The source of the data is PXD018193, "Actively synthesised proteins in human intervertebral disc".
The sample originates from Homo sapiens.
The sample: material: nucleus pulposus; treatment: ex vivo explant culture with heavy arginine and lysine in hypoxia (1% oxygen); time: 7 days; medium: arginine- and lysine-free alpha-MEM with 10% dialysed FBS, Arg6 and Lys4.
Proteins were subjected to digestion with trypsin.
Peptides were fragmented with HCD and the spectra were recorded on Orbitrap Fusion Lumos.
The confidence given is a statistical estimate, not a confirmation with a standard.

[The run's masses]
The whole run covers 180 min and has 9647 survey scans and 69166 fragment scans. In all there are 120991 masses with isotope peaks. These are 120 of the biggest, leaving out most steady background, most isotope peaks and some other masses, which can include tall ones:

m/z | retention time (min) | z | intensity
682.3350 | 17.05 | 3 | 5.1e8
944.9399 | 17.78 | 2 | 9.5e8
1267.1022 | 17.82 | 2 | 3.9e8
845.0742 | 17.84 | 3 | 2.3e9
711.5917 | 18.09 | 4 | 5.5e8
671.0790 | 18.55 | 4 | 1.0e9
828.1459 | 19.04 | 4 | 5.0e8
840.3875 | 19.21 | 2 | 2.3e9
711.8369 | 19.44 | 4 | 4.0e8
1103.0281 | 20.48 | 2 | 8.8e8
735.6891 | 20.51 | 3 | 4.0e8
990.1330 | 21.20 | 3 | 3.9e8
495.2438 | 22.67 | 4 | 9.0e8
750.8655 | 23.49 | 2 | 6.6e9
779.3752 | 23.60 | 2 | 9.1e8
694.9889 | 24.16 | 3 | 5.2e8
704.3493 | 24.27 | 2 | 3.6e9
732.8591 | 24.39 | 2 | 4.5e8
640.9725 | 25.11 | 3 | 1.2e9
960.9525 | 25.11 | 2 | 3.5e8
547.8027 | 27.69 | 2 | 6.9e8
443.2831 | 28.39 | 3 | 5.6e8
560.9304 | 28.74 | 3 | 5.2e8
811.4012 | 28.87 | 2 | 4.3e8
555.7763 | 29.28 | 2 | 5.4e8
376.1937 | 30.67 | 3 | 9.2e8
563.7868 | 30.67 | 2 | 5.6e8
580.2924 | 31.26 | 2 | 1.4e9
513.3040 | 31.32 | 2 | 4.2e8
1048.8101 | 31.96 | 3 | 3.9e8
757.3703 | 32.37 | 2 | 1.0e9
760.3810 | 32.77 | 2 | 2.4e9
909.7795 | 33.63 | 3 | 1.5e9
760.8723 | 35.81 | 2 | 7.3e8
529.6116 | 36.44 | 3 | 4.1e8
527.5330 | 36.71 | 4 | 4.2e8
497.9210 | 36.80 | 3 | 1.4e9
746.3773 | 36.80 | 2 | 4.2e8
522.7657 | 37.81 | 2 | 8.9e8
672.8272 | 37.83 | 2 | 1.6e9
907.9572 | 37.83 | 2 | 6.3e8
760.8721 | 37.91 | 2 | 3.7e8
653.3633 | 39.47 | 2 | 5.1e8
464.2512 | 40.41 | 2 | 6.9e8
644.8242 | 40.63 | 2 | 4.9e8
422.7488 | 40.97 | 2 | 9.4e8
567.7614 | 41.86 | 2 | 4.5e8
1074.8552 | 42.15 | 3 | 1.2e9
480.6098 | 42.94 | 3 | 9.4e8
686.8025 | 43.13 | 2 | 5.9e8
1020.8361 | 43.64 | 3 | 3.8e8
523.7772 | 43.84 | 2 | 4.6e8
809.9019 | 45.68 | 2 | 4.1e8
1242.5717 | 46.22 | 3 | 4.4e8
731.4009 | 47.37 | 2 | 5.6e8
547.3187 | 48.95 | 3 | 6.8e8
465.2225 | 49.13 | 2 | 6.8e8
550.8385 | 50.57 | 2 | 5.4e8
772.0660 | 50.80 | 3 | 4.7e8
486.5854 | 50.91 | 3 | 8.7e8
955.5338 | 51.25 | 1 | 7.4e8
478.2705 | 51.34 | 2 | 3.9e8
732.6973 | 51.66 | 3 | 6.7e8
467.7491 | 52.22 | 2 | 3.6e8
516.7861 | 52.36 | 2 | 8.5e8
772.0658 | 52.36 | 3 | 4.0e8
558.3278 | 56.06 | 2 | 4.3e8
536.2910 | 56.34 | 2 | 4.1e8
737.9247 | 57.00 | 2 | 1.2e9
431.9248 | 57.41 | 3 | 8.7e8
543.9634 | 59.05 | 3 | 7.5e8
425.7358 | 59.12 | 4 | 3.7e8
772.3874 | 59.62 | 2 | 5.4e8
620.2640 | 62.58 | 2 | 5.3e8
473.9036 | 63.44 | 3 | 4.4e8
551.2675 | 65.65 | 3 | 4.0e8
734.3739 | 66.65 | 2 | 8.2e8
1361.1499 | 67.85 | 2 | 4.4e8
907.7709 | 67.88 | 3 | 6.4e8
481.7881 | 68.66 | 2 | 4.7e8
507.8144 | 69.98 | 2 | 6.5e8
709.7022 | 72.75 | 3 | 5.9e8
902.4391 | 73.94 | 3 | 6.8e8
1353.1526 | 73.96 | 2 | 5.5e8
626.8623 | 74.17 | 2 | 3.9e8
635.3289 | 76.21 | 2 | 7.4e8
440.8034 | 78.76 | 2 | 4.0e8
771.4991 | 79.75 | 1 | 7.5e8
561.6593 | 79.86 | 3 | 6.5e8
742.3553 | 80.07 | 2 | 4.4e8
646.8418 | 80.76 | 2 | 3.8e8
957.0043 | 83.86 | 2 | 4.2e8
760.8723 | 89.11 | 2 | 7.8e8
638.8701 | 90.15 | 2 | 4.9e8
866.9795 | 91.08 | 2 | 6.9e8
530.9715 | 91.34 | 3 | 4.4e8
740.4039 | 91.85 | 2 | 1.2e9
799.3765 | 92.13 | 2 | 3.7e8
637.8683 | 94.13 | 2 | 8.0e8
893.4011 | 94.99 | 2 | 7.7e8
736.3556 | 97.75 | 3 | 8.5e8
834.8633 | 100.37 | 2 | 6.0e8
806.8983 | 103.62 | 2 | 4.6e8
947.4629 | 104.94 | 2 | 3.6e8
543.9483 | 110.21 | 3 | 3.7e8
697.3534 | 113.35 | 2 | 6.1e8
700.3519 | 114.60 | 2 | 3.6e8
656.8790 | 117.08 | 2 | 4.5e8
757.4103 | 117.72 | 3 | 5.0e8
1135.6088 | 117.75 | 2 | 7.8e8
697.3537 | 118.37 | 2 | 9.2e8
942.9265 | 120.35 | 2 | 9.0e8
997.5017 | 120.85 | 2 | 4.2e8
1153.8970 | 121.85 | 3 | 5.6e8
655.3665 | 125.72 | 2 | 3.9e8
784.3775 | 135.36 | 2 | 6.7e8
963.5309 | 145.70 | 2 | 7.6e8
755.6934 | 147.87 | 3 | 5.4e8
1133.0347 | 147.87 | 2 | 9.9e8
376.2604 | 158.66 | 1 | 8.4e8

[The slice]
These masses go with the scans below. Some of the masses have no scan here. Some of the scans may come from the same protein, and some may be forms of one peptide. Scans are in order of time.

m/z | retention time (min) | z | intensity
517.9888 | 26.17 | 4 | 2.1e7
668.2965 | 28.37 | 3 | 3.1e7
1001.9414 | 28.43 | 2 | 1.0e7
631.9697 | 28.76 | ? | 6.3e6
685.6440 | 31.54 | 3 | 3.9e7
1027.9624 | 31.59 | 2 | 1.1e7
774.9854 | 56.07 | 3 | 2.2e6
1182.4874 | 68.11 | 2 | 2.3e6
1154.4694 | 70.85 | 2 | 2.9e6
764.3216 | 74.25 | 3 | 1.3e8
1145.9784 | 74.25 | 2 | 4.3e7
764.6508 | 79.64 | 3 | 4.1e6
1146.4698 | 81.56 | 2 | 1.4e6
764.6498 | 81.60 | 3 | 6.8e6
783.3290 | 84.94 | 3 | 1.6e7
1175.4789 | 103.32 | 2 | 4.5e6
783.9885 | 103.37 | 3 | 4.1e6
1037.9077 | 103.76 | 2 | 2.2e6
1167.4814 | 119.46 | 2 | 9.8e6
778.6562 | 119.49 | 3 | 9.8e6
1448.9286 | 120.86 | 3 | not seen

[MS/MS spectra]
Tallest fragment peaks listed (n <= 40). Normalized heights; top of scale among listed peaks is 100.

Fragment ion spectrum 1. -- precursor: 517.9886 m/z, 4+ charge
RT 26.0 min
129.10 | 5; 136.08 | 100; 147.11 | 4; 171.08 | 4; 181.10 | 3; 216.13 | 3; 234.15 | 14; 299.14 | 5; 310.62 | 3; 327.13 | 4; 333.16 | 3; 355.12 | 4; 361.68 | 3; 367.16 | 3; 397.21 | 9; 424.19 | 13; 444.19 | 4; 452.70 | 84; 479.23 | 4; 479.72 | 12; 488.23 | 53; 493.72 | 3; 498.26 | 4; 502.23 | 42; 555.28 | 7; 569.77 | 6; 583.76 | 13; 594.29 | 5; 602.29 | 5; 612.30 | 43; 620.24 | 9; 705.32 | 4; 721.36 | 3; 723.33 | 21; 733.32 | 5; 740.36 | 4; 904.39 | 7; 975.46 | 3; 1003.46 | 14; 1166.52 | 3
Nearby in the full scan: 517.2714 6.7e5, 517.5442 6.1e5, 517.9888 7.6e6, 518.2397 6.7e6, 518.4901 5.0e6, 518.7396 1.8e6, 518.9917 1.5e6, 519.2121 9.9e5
Leading candidate: [Carbamidomethyl]-C[Carbamidomethyl]HAGHLNGVYYQGGTYSK (65%); C[Carbamidomethyl]H[Carbamidomethyl]AGHLNGVYYQGGTYSK (10%)
Annotated peaks for the leading candidate:
ion	m/z
y1+	147.11
y2+	234.15
y3+	397.21
y4+	498.26
y5+	555.28
y6+	612.30
y7+	740.36
b2+	355.12
b5+	620.24
b5++	310.62
b6+	733.32
b6++	367.16
b7++	424.19
b8+	904.39
b8++	452.70
b9+	1003.46
b9++	502.23
b10+	1166.52
b10++	583.76
y1-H2O+	129.10
y2-H2O+	216.13
y6-H2O+	594.29
y7-NH3+	723.33
y7-H2O++	361.68
b8-NH3++	444.19
b9-NH3++	493.72
a6+	705.32
a9+	975.46
imm Y	136.08

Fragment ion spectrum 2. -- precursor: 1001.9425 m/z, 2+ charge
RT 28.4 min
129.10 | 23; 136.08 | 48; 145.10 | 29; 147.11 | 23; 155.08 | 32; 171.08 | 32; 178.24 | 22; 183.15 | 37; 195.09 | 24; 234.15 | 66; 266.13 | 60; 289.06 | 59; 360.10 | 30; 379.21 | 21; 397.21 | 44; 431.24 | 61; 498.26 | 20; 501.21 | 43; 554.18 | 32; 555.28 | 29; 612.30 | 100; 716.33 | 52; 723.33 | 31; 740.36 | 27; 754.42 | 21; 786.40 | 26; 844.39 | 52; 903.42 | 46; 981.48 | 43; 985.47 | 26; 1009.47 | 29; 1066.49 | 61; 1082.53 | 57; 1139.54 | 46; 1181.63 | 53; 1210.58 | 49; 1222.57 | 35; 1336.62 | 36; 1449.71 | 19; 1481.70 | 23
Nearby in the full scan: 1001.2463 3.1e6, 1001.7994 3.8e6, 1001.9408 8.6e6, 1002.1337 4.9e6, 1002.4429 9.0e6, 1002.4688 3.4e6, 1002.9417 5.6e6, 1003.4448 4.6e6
Leading candidate: C[Trioxidation]HAGHLNGVYYQGGTYSK (90%)
Annotated peaks:
ion	m/z
y1+	147.11
y2+	234.15
y3+	397.21
y4+	498.26
y5+	555.28
y6+	612.30
y7+	740.36
y8+	903.42
y9+	1066.49
y11+	1222.57
y12+	1336.62
y13+	1449.71
b2+	289.06
b3+	360.10
b5+	554.18
y1-H2O+	129.10
y7-NH3+	723.33
int. GH	195.09
int. HAG	266.13
int. AGHL	379.21
imm Y	136.08

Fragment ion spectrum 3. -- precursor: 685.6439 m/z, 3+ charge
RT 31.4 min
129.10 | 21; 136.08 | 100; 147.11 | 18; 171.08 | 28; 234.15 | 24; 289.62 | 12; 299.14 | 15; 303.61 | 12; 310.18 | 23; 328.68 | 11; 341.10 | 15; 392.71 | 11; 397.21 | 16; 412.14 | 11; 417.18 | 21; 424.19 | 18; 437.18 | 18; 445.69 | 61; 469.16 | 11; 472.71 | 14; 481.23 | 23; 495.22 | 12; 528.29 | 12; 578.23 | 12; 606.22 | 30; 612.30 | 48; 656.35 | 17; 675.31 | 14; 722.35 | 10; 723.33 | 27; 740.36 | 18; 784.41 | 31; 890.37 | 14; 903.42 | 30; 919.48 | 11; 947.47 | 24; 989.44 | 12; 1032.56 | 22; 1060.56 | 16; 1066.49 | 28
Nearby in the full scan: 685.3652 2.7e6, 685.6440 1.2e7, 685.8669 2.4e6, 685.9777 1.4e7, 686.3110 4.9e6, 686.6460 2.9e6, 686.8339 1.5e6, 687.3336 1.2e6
Relative to scan 2, the neutral mass is about 52.04 Da heavier. The peaks in common include that scan's y1+, y2+, y3+, y6+, y7+, y8+ and y9+. Shifted by that mass: scan 2's b2+ to 341.10, b3+ to 412.14, b5+ to 606.22.
Leading candidate: [Carbamyl]-C[Carbamidomethyl]HAGHLNGVYYQGGTYSK (90%)
Annotated peaks:
ion	m/z
y1+	147.11
y2+	234.15
y3+	397.21
y6+	612.30
y7+	740.36
y8+	903.42
y9+	1066.49
b2+	341.10
b3+	412.14
b4+	469.16
b5+	606.22
b5++	303.61
b7++	417.18
b8+	890.37
b8++	445.69
b9+	989.44
b9++	495.22
y1-H2O+	129.10
y4-NH3+	481.23
y7-H2O+	722.35
y7-NH3+	723.33
b8-NH3++	437.18
a5+	578.23
imm Y	136.08

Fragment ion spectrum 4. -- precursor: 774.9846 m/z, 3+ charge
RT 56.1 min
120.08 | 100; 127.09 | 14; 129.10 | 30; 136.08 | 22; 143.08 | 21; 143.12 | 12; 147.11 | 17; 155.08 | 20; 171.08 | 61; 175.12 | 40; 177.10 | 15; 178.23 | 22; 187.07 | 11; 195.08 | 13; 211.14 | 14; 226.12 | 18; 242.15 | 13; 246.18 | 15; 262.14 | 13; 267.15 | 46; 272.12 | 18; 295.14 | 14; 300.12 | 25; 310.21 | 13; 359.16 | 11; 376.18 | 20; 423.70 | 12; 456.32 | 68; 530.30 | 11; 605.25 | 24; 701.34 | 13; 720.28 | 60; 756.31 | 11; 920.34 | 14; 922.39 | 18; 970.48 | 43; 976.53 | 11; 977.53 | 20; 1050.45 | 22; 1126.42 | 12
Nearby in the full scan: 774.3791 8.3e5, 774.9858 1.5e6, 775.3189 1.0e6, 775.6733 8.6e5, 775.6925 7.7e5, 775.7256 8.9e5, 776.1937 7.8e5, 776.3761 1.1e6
Leading candidate: FFTSHNGMQFSTW[Dioxidation]DNDNDK (85%)
Annotated peaks:
ion	m/z
y1+	147.11
y2+	262.14
y3+	376.18
y5+	605.25
y6+	720.28
y9+	1126.42
b2+	295.14
b8+	922.39
b9+	1050.45
y1-H2O+	129.10
y3-NH3+	359.16
y7-H2O+	920.34
a2+	267.15
imm F	120.08

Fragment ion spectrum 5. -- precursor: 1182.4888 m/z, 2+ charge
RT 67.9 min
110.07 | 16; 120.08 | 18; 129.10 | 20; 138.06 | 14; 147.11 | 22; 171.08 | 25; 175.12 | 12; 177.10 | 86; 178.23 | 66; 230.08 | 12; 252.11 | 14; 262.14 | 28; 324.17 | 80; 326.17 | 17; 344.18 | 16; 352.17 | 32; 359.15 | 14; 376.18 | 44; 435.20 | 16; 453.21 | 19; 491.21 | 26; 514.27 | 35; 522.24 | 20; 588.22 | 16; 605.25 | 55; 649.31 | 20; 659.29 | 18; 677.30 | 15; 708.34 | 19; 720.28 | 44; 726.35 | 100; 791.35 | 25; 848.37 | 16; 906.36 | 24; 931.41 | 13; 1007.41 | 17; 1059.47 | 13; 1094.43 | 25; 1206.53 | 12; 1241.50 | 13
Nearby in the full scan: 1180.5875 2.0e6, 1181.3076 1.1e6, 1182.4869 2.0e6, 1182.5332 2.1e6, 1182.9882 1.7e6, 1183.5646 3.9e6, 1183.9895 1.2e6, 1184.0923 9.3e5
Against scan 4, this peptide measures about 41.03 Da heavier. Shared peaks include scan 4's y1+, y2+, y3+, y5+ and y6+.
Leading candidate: [Carbamidomethyl]-FFTSHNGM[Oxidation]QFSTWDNDNDK (75%)
Annotated peaks:
ion	m/z
y1+	147.11
y2+	262.14
y3+	376.18
y4+	491.21
y5+	605.25
y6+	720.28
y7+	906.36
y8+	1007.41
y9+	1094.43
y10+	1241.50
b2+	352.17
b3+	453.21
b5+	677.30
b6+	791.35
b7+	848.37
y1-H2O+	129.10
y3-NH3+	359.15
y5-NH3+	588.22
b3-H2O+	435.20
b4-H2O+	522.24
b5-H2O+	659.29
b8-CH4SO+	931.41
b9-CH4SO+	1059.47
b10-CH4SO+	1206.53
a1+	177.10
a2+	324.17
a5+	649.31
int. DN	230.08
int. HN	252.11
imm H	110.07
imm F	120.08

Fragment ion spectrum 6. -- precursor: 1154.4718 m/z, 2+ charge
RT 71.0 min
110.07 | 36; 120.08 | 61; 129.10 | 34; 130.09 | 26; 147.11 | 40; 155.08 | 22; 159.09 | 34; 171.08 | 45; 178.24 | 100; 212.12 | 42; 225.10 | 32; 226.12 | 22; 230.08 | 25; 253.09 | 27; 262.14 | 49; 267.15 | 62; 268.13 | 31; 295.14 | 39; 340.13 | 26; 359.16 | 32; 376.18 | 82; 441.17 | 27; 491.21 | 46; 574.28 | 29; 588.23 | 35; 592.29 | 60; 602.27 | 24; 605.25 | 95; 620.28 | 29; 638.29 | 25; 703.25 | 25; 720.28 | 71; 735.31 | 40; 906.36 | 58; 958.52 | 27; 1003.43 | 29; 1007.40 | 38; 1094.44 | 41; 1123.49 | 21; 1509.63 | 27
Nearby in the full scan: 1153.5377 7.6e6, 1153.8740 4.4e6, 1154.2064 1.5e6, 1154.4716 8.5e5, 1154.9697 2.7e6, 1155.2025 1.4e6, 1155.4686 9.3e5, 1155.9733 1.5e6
Relative to scan 4, this peptide measures about 15.00 Da lighter. Recurring here: that scan's b2+, y1+, y2+, y3+, y5+ and y6+.
Leading candidate: FFTSHN[Deamidated]GM[Oxidation]QFSTWDNDNDK (98%)
Annotated peaks:
ion	m/z
y1+	147.11
y2+	262.14
y3+	376.18
y4+	491.21
y5+	605.25
y6+	720.28
y7+	906.36
y8+	1007.40
y9+	1094.44
b2+	295.14
b5+	620.28
b6+	735.31
y1-H2O+	129.10
y1-NH3+	130.09
y3-NH3+	359.16
y5-NH3+	588.23
y6-NH3+	703.25
y13-CH4SO+	1509.63
b5-H2O+	602.27
b9-CH4SO+	1003.43
a2+	267.15
a5+	592.29
int. SH	225.10
int. DN	230.08
int. HN[Deamidated]	253.09
int. SHN[Deamidated]	340.13
int. TSHN[Deamidated]	441.17
imm H	110.07
imm F	120.08
imm W	159.09

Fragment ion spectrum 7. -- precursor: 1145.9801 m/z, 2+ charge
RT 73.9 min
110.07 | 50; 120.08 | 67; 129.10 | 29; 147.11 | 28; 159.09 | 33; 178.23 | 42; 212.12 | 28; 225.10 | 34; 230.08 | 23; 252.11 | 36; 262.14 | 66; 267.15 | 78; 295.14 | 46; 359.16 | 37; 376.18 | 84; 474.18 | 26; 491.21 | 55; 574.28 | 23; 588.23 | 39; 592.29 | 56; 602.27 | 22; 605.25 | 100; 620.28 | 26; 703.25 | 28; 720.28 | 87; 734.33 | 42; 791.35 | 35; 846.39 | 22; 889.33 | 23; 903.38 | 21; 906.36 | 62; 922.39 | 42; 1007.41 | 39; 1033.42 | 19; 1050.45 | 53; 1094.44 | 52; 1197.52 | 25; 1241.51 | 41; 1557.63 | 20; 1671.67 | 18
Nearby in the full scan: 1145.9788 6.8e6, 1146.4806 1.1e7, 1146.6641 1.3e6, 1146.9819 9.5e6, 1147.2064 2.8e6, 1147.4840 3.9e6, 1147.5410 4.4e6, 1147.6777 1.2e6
Against scan 4, this peptide measures about 31.99 Da lighter. Recurring here: that scan's b2+, b8+, b9+, y1+, y2+, y3+, y5+ and y6+. Shifted by that mass: that scan's y9+ to 1094.44.
Leading candidate: FFTSHNGMQFSTWDNDNDK (99%)
Annotated peaks:
ion	m/z
y1+	147.11
y2+	262.14
y3+	376.18
y4+	491.21
y5+	605.25
y6+	720.28
y7+	906.36
y8+	1007.41
y9+	1094.44
y10+	1241.51
y13+	1557.63
y14+	1671.67
b2+	295.14
b5+	620.28
b6+	734.33
b7+	791.35
b8+	922.39
b9+	1050.45
b10+	1197.52
y1-H2O+	129.10
y3-NH3+	359.16
y4-NH3+	474.18
y5-NH3+	588.23
y6-NH3+	703.25
y7-NH3+	889.33
b5-H2O+	602.27
b9-NH3+	1033.42
a2+	267.15
a5+	592.29
int. SH	225.10
int. DN	230.08
int. HN	252.11
imm H	110.07
imm F	120.08
imm W	159.09

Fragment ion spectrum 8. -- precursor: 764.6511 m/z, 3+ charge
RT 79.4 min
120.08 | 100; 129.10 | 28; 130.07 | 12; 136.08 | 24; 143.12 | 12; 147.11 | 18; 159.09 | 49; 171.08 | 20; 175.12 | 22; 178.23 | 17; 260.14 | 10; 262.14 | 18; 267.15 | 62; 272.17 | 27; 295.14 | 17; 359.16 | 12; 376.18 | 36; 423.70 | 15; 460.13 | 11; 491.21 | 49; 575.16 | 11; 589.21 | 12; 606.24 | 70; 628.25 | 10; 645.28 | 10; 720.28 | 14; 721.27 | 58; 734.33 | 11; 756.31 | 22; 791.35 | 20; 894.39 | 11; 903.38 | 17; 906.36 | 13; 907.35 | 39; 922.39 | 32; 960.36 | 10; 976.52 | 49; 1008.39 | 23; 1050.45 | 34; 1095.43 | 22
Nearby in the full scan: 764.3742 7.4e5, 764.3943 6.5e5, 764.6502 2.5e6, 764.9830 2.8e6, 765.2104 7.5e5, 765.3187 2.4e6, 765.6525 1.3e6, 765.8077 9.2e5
Relative to scan 7, the neutral mass is about 0.99 Da heavier. Recurring here: scan 7's b6+, b7+, b8+, b9+, y1+, y2+, y3+ and y4+. Moved by the same mass: scan 7's y5+ to 606.24, y6+ to 721.27, y7+ to 907.35, y8+ to 1008.39, y9+ to 1095.43.
Leading candidate: FFTSHNGMQFSTWDN[Deamidated]DNDK (95%)
Annotated peaks:
ion	m/z
y1+	147.11
y2+	262.14
y3+	376.18
y4+	491.21
y5+	606.24
y6+	721.27
y7+	907.35
y8+	1008.39
y9+	1095.43
b2+	295.14
b6+	734.33
b7+	791.35
b8+	922.39
b9+	1050.45
y1-H2O+	129.10
y3-NH3+	359.16
y5-NH3+	589.21
a2+	267.15
a8+	894.39
int. DN[Deamidated]DN	460.13
imm F	120.08
imm W	159.09

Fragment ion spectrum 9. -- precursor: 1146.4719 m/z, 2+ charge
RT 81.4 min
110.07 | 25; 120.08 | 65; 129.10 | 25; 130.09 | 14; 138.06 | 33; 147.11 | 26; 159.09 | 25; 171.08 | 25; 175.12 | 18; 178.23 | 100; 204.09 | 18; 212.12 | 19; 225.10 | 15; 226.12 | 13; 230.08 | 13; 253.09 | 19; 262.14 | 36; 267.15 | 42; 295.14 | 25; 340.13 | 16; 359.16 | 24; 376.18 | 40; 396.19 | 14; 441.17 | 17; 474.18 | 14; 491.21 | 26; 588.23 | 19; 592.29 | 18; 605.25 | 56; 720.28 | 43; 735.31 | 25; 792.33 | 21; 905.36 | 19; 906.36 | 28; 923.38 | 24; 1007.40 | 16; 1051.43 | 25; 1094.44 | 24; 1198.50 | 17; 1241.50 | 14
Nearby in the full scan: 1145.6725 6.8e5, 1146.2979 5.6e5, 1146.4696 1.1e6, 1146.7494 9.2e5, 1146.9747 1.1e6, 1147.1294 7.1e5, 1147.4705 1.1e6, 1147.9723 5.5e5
Same neutral mass as scan 8, in a different charge state, but 2 min later. A modification may sit on another residue here, which would move the fragments between the two sites. The peaks in common include scan 8's b2+, y1+, y2+, y3+ and y4+.
Leading candidate: FFTSHN[Deamidated]GMQFSTWDNDNDK (98%)
Annotated peaks:
ion	m/z
y1+	147.11
y2+	262.14
y3+	376.18
y4+	491.21
y5+	605.25
y6+	720.28
y7+	906.36
y8+	1007.40
y9+	1094.44
y10+	1241.50
y15++	905.36
b2+	295.14
b3+	396.19
b6+	735.31
b7+	792.33
b8+	923.38
b9+	1051.43
b10+	1198.50
y1-H2O+	129.10
y1-NH3+	130.09
y3-NH3+	359.16
y4-NH3+	474.18
y5-NH3+	588.23
a2+	267.15
int. SH	225.10
int. DN	230.08
int. HN[Deamidated]	253.09
int. SHN[Deamidated]	340.13
int. TSHN[Deamidated]	441.17
imm H	110.07
imm F	120.08
imm W	159.09

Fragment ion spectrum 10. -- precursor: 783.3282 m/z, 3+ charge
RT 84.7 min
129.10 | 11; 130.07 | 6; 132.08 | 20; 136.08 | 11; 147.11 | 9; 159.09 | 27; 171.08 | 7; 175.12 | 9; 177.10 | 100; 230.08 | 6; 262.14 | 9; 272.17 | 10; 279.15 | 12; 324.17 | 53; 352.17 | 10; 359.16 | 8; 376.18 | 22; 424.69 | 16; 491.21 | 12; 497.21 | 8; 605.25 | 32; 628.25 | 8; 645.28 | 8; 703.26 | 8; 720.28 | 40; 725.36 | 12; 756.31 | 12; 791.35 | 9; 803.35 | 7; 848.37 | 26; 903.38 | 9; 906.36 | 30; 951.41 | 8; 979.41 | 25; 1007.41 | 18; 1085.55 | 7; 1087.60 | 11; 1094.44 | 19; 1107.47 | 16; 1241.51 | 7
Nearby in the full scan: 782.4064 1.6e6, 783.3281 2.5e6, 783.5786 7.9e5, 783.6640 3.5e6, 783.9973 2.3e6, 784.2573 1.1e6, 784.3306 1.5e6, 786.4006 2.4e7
Relative to scan 7, this peptide measures about 57.02 Da heavier. Shared peaks include that scan's y3+, y4+, y5+, y6+, y7+, y8+, y9+ and y10+. Moved by the same mass: that scan's b2+ to 352.17, b6+ to 791.35, b7+ to 848.37, b8+ to 979.41, b9+ to 1107.47.
Leading candidate: [Carbamidomethyl]-FFTSHNGMQFSTWDNDNDK (70%)
Annotated peaks:
ion	m/z
y1+	147.11
y2+	262.14
y3+	376.18
y4+	491.21
y5+	605.25
y6+	720.28
y7+	906.36
y8+	1007.41
y9+	1094.44
y10+	1241.51
b2+	352.17
b6+	791.35
b7+	848.37
b7++	424.69
b8+	979.41
b9+	1107.47
y1-H2O+	129.10
y3-NH3+	359.16
y6-NH3+	703.26
a1+	177.10
a2+	324.17
a8+	951.41
int. DN	230.08
imm W	159.09

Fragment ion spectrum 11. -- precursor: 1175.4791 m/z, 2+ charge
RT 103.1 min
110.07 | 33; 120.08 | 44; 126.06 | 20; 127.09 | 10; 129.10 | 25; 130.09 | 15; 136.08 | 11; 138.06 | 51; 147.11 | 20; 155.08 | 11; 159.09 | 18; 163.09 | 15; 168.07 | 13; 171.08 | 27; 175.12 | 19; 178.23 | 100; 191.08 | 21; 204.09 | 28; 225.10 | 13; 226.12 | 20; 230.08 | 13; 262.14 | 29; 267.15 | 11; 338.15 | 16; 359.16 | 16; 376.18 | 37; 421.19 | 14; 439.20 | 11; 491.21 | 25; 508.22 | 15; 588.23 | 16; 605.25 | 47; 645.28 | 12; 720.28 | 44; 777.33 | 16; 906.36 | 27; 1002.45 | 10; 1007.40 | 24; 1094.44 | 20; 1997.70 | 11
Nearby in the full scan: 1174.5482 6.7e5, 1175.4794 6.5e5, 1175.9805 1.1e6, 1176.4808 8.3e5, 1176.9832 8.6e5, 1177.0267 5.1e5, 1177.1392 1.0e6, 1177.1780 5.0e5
Against scan 6, the neutral mass is about 42.01 Da heavier. The peaks in common include that scan's y2+, y3+, y4+, y5+, y6+, y7+, y8+ and y9+. Shifted by that mass: scan 6's b6+ to 777.33.
Leading candidate: [Carbamyl]-FFTSHNGM[Oxidation]QFSTWDNDNDK (90%)
Annotated peaks:
ion	m/z
y1+	147.11
y2+	262.14
y3+	376.18
y4+	491.21
y5+	605.25
y6+	720.28
y7+	906.36
y8+	1007.40
y9+	1094.44
b1+	191.08
b2+	338.15
b3+	439.20
b6+	777.33
y1-H2O+	129.10
y1-NH3+	130.09
y3-NH3+	359.16
y5-NH3+	588.23
b3-H2O+	421.19
b4-H2O+	508.22
b5-H2O+	645.28
a1+	163.09
int. SH	225.10
int. DN	230.08
imm H	110.07
imm F	120.08
imm W	159.09

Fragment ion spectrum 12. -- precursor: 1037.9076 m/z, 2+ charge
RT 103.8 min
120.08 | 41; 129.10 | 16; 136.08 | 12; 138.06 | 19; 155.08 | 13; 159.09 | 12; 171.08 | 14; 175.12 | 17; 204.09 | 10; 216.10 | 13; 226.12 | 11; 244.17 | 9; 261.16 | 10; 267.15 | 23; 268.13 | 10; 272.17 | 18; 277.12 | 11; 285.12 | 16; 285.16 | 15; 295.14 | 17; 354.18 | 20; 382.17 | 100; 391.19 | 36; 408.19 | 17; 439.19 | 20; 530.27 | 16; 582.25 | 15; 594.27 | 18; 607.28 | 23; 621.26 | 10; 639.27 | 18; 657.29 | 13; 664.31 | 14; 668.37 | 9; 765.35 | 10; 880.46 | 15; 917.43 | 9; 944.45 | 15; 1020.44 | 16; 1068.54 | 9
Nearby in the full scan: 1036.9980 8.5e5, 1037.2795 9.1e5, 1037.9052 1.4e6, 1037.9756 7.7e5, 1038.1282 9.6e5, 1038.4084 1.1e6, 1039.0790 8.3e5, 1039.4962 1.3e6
Leading candidate: no confident match

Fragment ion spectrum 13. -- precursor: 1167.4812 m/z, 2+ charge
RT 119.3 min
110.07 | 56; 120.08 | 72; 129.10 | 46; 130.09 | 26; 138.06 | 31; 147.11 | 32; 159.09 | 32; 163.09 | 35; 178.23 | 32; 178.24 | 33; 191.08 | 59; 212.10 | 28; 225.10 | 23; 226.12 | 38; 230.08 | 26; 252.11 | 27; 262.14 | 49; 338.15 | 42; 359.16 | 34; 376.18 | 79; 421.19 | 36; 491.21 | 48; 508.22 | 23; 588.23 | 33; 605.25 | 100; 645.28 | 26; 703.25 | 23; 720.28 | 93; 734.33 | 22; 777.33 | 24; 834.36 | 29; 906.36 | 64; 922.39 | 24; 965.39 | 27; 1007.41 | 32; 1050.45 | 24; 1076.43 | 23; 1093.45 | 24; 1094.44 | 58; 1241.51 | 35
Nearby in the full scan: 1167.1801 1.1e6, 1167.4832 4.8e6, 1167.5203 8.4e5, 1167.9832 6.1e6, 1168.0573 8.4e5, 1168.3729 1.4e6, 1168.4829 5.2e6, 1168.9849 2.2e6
Against scan 11, this peptide measures about 16.00 Da lighter. The peaks in common include scan 11's y2+, y3+, y4+, y5+, y6+, y7+, y8+ and y9+.
Leading candidate: [Carbamyl]-FFTSHNGMQFSTWDNDNDK (90%)
Annotated peaks:
ion	m/z
y1+	147.11
y2+	262.14
y3+	376.18
y4+	491.21
y5+	605.25
y6+	720.28
y7+	906.36
y8+	1007.41
y9+	1094.44
y10+	1241.51
b1+	191.08
b2+	338.15
b6+	777.33
b7+	834.36
b8+	965.39
b9+	1093.45
y1-H2O+	129.10
y1-NH3+	130.09
y3-NH3+	359.16
y5-NH3+	588.23
y6-NH3+	703.25
b3-H2O+	421.19
b4-H2O+	508.22
b5-H2O+	645.28
b9-NH3+	1076.43
a1+	163.09
int. SH	225.10
int. DN	230.08
int. HN	252.11
imm H	110.07
imm F	120.08
imm W	159.09

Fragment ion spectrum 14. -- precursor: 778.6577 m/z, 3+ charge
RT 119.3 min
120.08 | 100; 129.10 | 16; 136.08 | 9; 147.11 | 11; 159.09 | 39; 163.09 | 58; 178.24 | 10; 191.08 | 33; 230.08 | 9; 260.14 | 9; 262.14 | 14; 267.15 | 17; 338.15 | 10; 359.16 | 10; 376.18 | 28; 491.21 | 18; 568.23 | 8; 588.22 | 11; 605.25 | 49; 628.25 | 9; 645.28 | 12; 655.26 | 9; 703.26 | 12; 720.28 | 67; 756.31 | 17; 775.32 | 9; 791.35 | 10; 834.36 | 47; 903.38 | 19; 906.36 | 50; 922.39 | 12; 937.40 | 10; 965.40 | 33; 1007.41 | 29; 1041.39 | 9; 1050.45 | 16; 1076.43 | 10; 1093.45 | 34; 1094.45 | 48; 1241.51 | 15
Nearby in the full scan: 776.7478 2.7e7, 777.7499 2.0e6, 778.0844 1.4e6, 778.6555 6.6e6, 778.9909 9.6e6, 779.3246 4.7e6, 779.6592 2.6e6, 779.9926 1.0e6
Same neutral mass as scan 13, in a different charge state and at about the same time. Recurring here: that scan's y3+, y4+, y5+, y6+, y7+, y8+, y9+ and y10+.
Leading candidate: [Carbamyl]-FFTSHNGMQFSTWDNDNDK (90%)
Annotated peaks:
ion	m/z
y1+	147.11
y2+	262.14
y3+	376.18
y4+	491.21
y5+	605.25
y6+	720.28
y7+	906.36
y8+	1007.41
y9+	1094.45
y10+	1241.51
b1+	191.08
b2+	338.15
b7+	834.36
b8+	965.40
b9+	1093.45
y1-H2O+	129.10
y3-NH3+	359.16
y5-NH3+	588.22
y6-NH3+	703.26
b5-H2O+	645.28
b9-NH3+	1076.43
a1+	163.09
a8+	937.40
int. DN	230.08
imm F	120.08
imm W	159.09

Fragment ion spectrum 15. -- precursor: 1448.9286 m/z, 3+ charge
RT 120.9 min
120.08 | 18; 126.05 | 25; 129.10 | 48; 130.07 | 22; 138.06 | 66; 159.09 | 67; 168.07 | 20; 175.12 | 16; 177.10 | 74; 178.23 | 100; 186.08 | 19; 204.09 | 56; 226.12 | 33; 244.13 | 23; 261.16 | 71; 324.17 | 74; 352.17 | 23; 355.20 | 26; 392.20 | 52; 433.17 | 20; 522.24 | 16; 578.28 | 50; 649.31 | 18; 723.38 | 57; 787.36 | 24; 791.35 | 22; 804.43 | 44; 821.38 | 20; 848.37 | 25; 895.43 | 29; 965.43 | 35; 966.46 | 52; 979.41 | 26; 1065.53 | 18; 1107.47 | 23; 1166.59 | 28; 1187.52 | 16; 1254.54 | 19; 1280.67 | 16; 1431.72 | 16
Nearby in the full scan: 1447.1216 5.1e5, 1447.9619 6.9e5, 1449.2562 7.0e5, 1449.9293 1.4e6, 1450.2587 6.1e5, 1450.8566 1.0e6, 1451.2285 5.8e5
Leading candidate: [Carbamidomethyl]-FFTSHNGMQFSTWDNDNDKFEGNC[Carbamidomethyl]AEQDGSGWWMNK (35%)
Annotated peaks:
ion	m/z
y2+	261.16
y3+	392.20
y4+	578.28
y6+	821.38
y8+	965.43
b2+	352.17
b6+	791.35
b7+	848.37
b8+	979.41
b9+	1107.47
b10+	1254.54
y1-H2O+	129.10
y2-NH3+	244.13
b4-H2O+	522.24
a1+	177.10
a2+	324.17
imm F	120.08
imm W	159.09

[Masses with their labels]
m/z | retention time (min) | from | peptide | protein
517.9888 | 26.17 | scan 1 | [Carbamidomethyl]-C[Carbamidomethyl]HAGHLNGVYYQGGTYSK (uncertain) | FGG, if the peptide is right
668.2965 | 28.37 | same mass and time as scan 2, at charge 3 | C[Trioxidation]HAGHLNGVYYQGGTYSK | FGG
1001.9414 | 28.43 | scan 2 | C[Trioxidation]HAGHLNGVYYQGGTYSK | FGG
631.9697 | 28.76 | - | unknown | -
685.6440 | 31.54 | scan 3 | [Carbamyl]-C[Carbamidomethyl]HAGHLNGVYYQGGTYSK | FGG
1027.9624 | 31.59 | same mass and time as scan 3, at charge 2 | [Carbamyl]-C[Carbamidomethyl]HAGHLNGVYYQGGTYSK | FGG
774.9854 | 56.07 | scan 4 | FFTSHNGMQFSTW[Dioxidation]DNDNDK | FGG
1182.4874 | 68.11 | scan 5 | [Carbamidomethyl]-FFTSHNGM[Oxidation]QFSTWDNDNDK (uncertain) | FGG, if the peptide is right
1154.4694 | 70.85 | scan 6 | FFTSHN[Deamidated]GM[Oxidation]QFSTWDNDNDK | FGG
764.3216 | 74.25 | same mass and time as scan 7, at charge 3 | FFTSHNGMQFSTWDNDNDK | FGG
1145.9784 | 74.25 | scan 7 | FFTSHNGMQFSTWDNDNDK | FGG
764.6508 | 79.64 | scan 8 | FFTSHNGMQFSTWDN[Deamidated]DNDK | FGG
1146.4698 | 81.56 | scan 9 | FFTSHN[Deamidated]GMQFSTWDNDNDK | FGG
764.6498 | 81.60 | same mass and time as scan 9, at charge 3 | FFTSHN[Deamidated]GMQFSTWDNDNDK | FGG
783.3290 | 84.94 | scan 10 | [Carbamidomethyl]-FFTSHNGMQFSTWDNDNDK (uncertain) | FGG, if the peptide is right
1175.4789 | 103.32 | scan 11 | [Carbamyl]-FFTSHNGM[Oxidation]QFSTWDNDNDK | FGG
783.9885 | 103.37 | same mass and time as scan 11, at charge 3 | [Carbamyl]-FFTSHNGM[Oxidation]QFSTWDNDNDK | FGG
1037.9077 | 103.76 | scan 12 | unknown | -
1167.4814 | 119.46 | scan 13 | [Carbamyl]-FFTSHNGMQFSTWDNDNDK | FGG
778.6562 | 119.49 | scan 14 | [Carbamyl]-FFTSHNGMQFSTWDNDNDK | FGG
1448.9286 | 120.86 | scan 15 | [Carbamidomethyl]-FFTSHNGMQFSTWDNDNDKFEGNC[Carbamidomethyl]AEQDGSGWWMNK (only a guess) | FGG, if the peptide is right

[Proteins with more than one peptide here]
- Scans 2, 3, 4, 6, 7, 8, 9, 11, 13 and 14: 2 peptides of Fibrinogen gamma chain (FGG, P02679). These scans cover residues 329-347 and 365-382 of its 453 residues. Scans 1, 5, 10 and 15 may belong here too.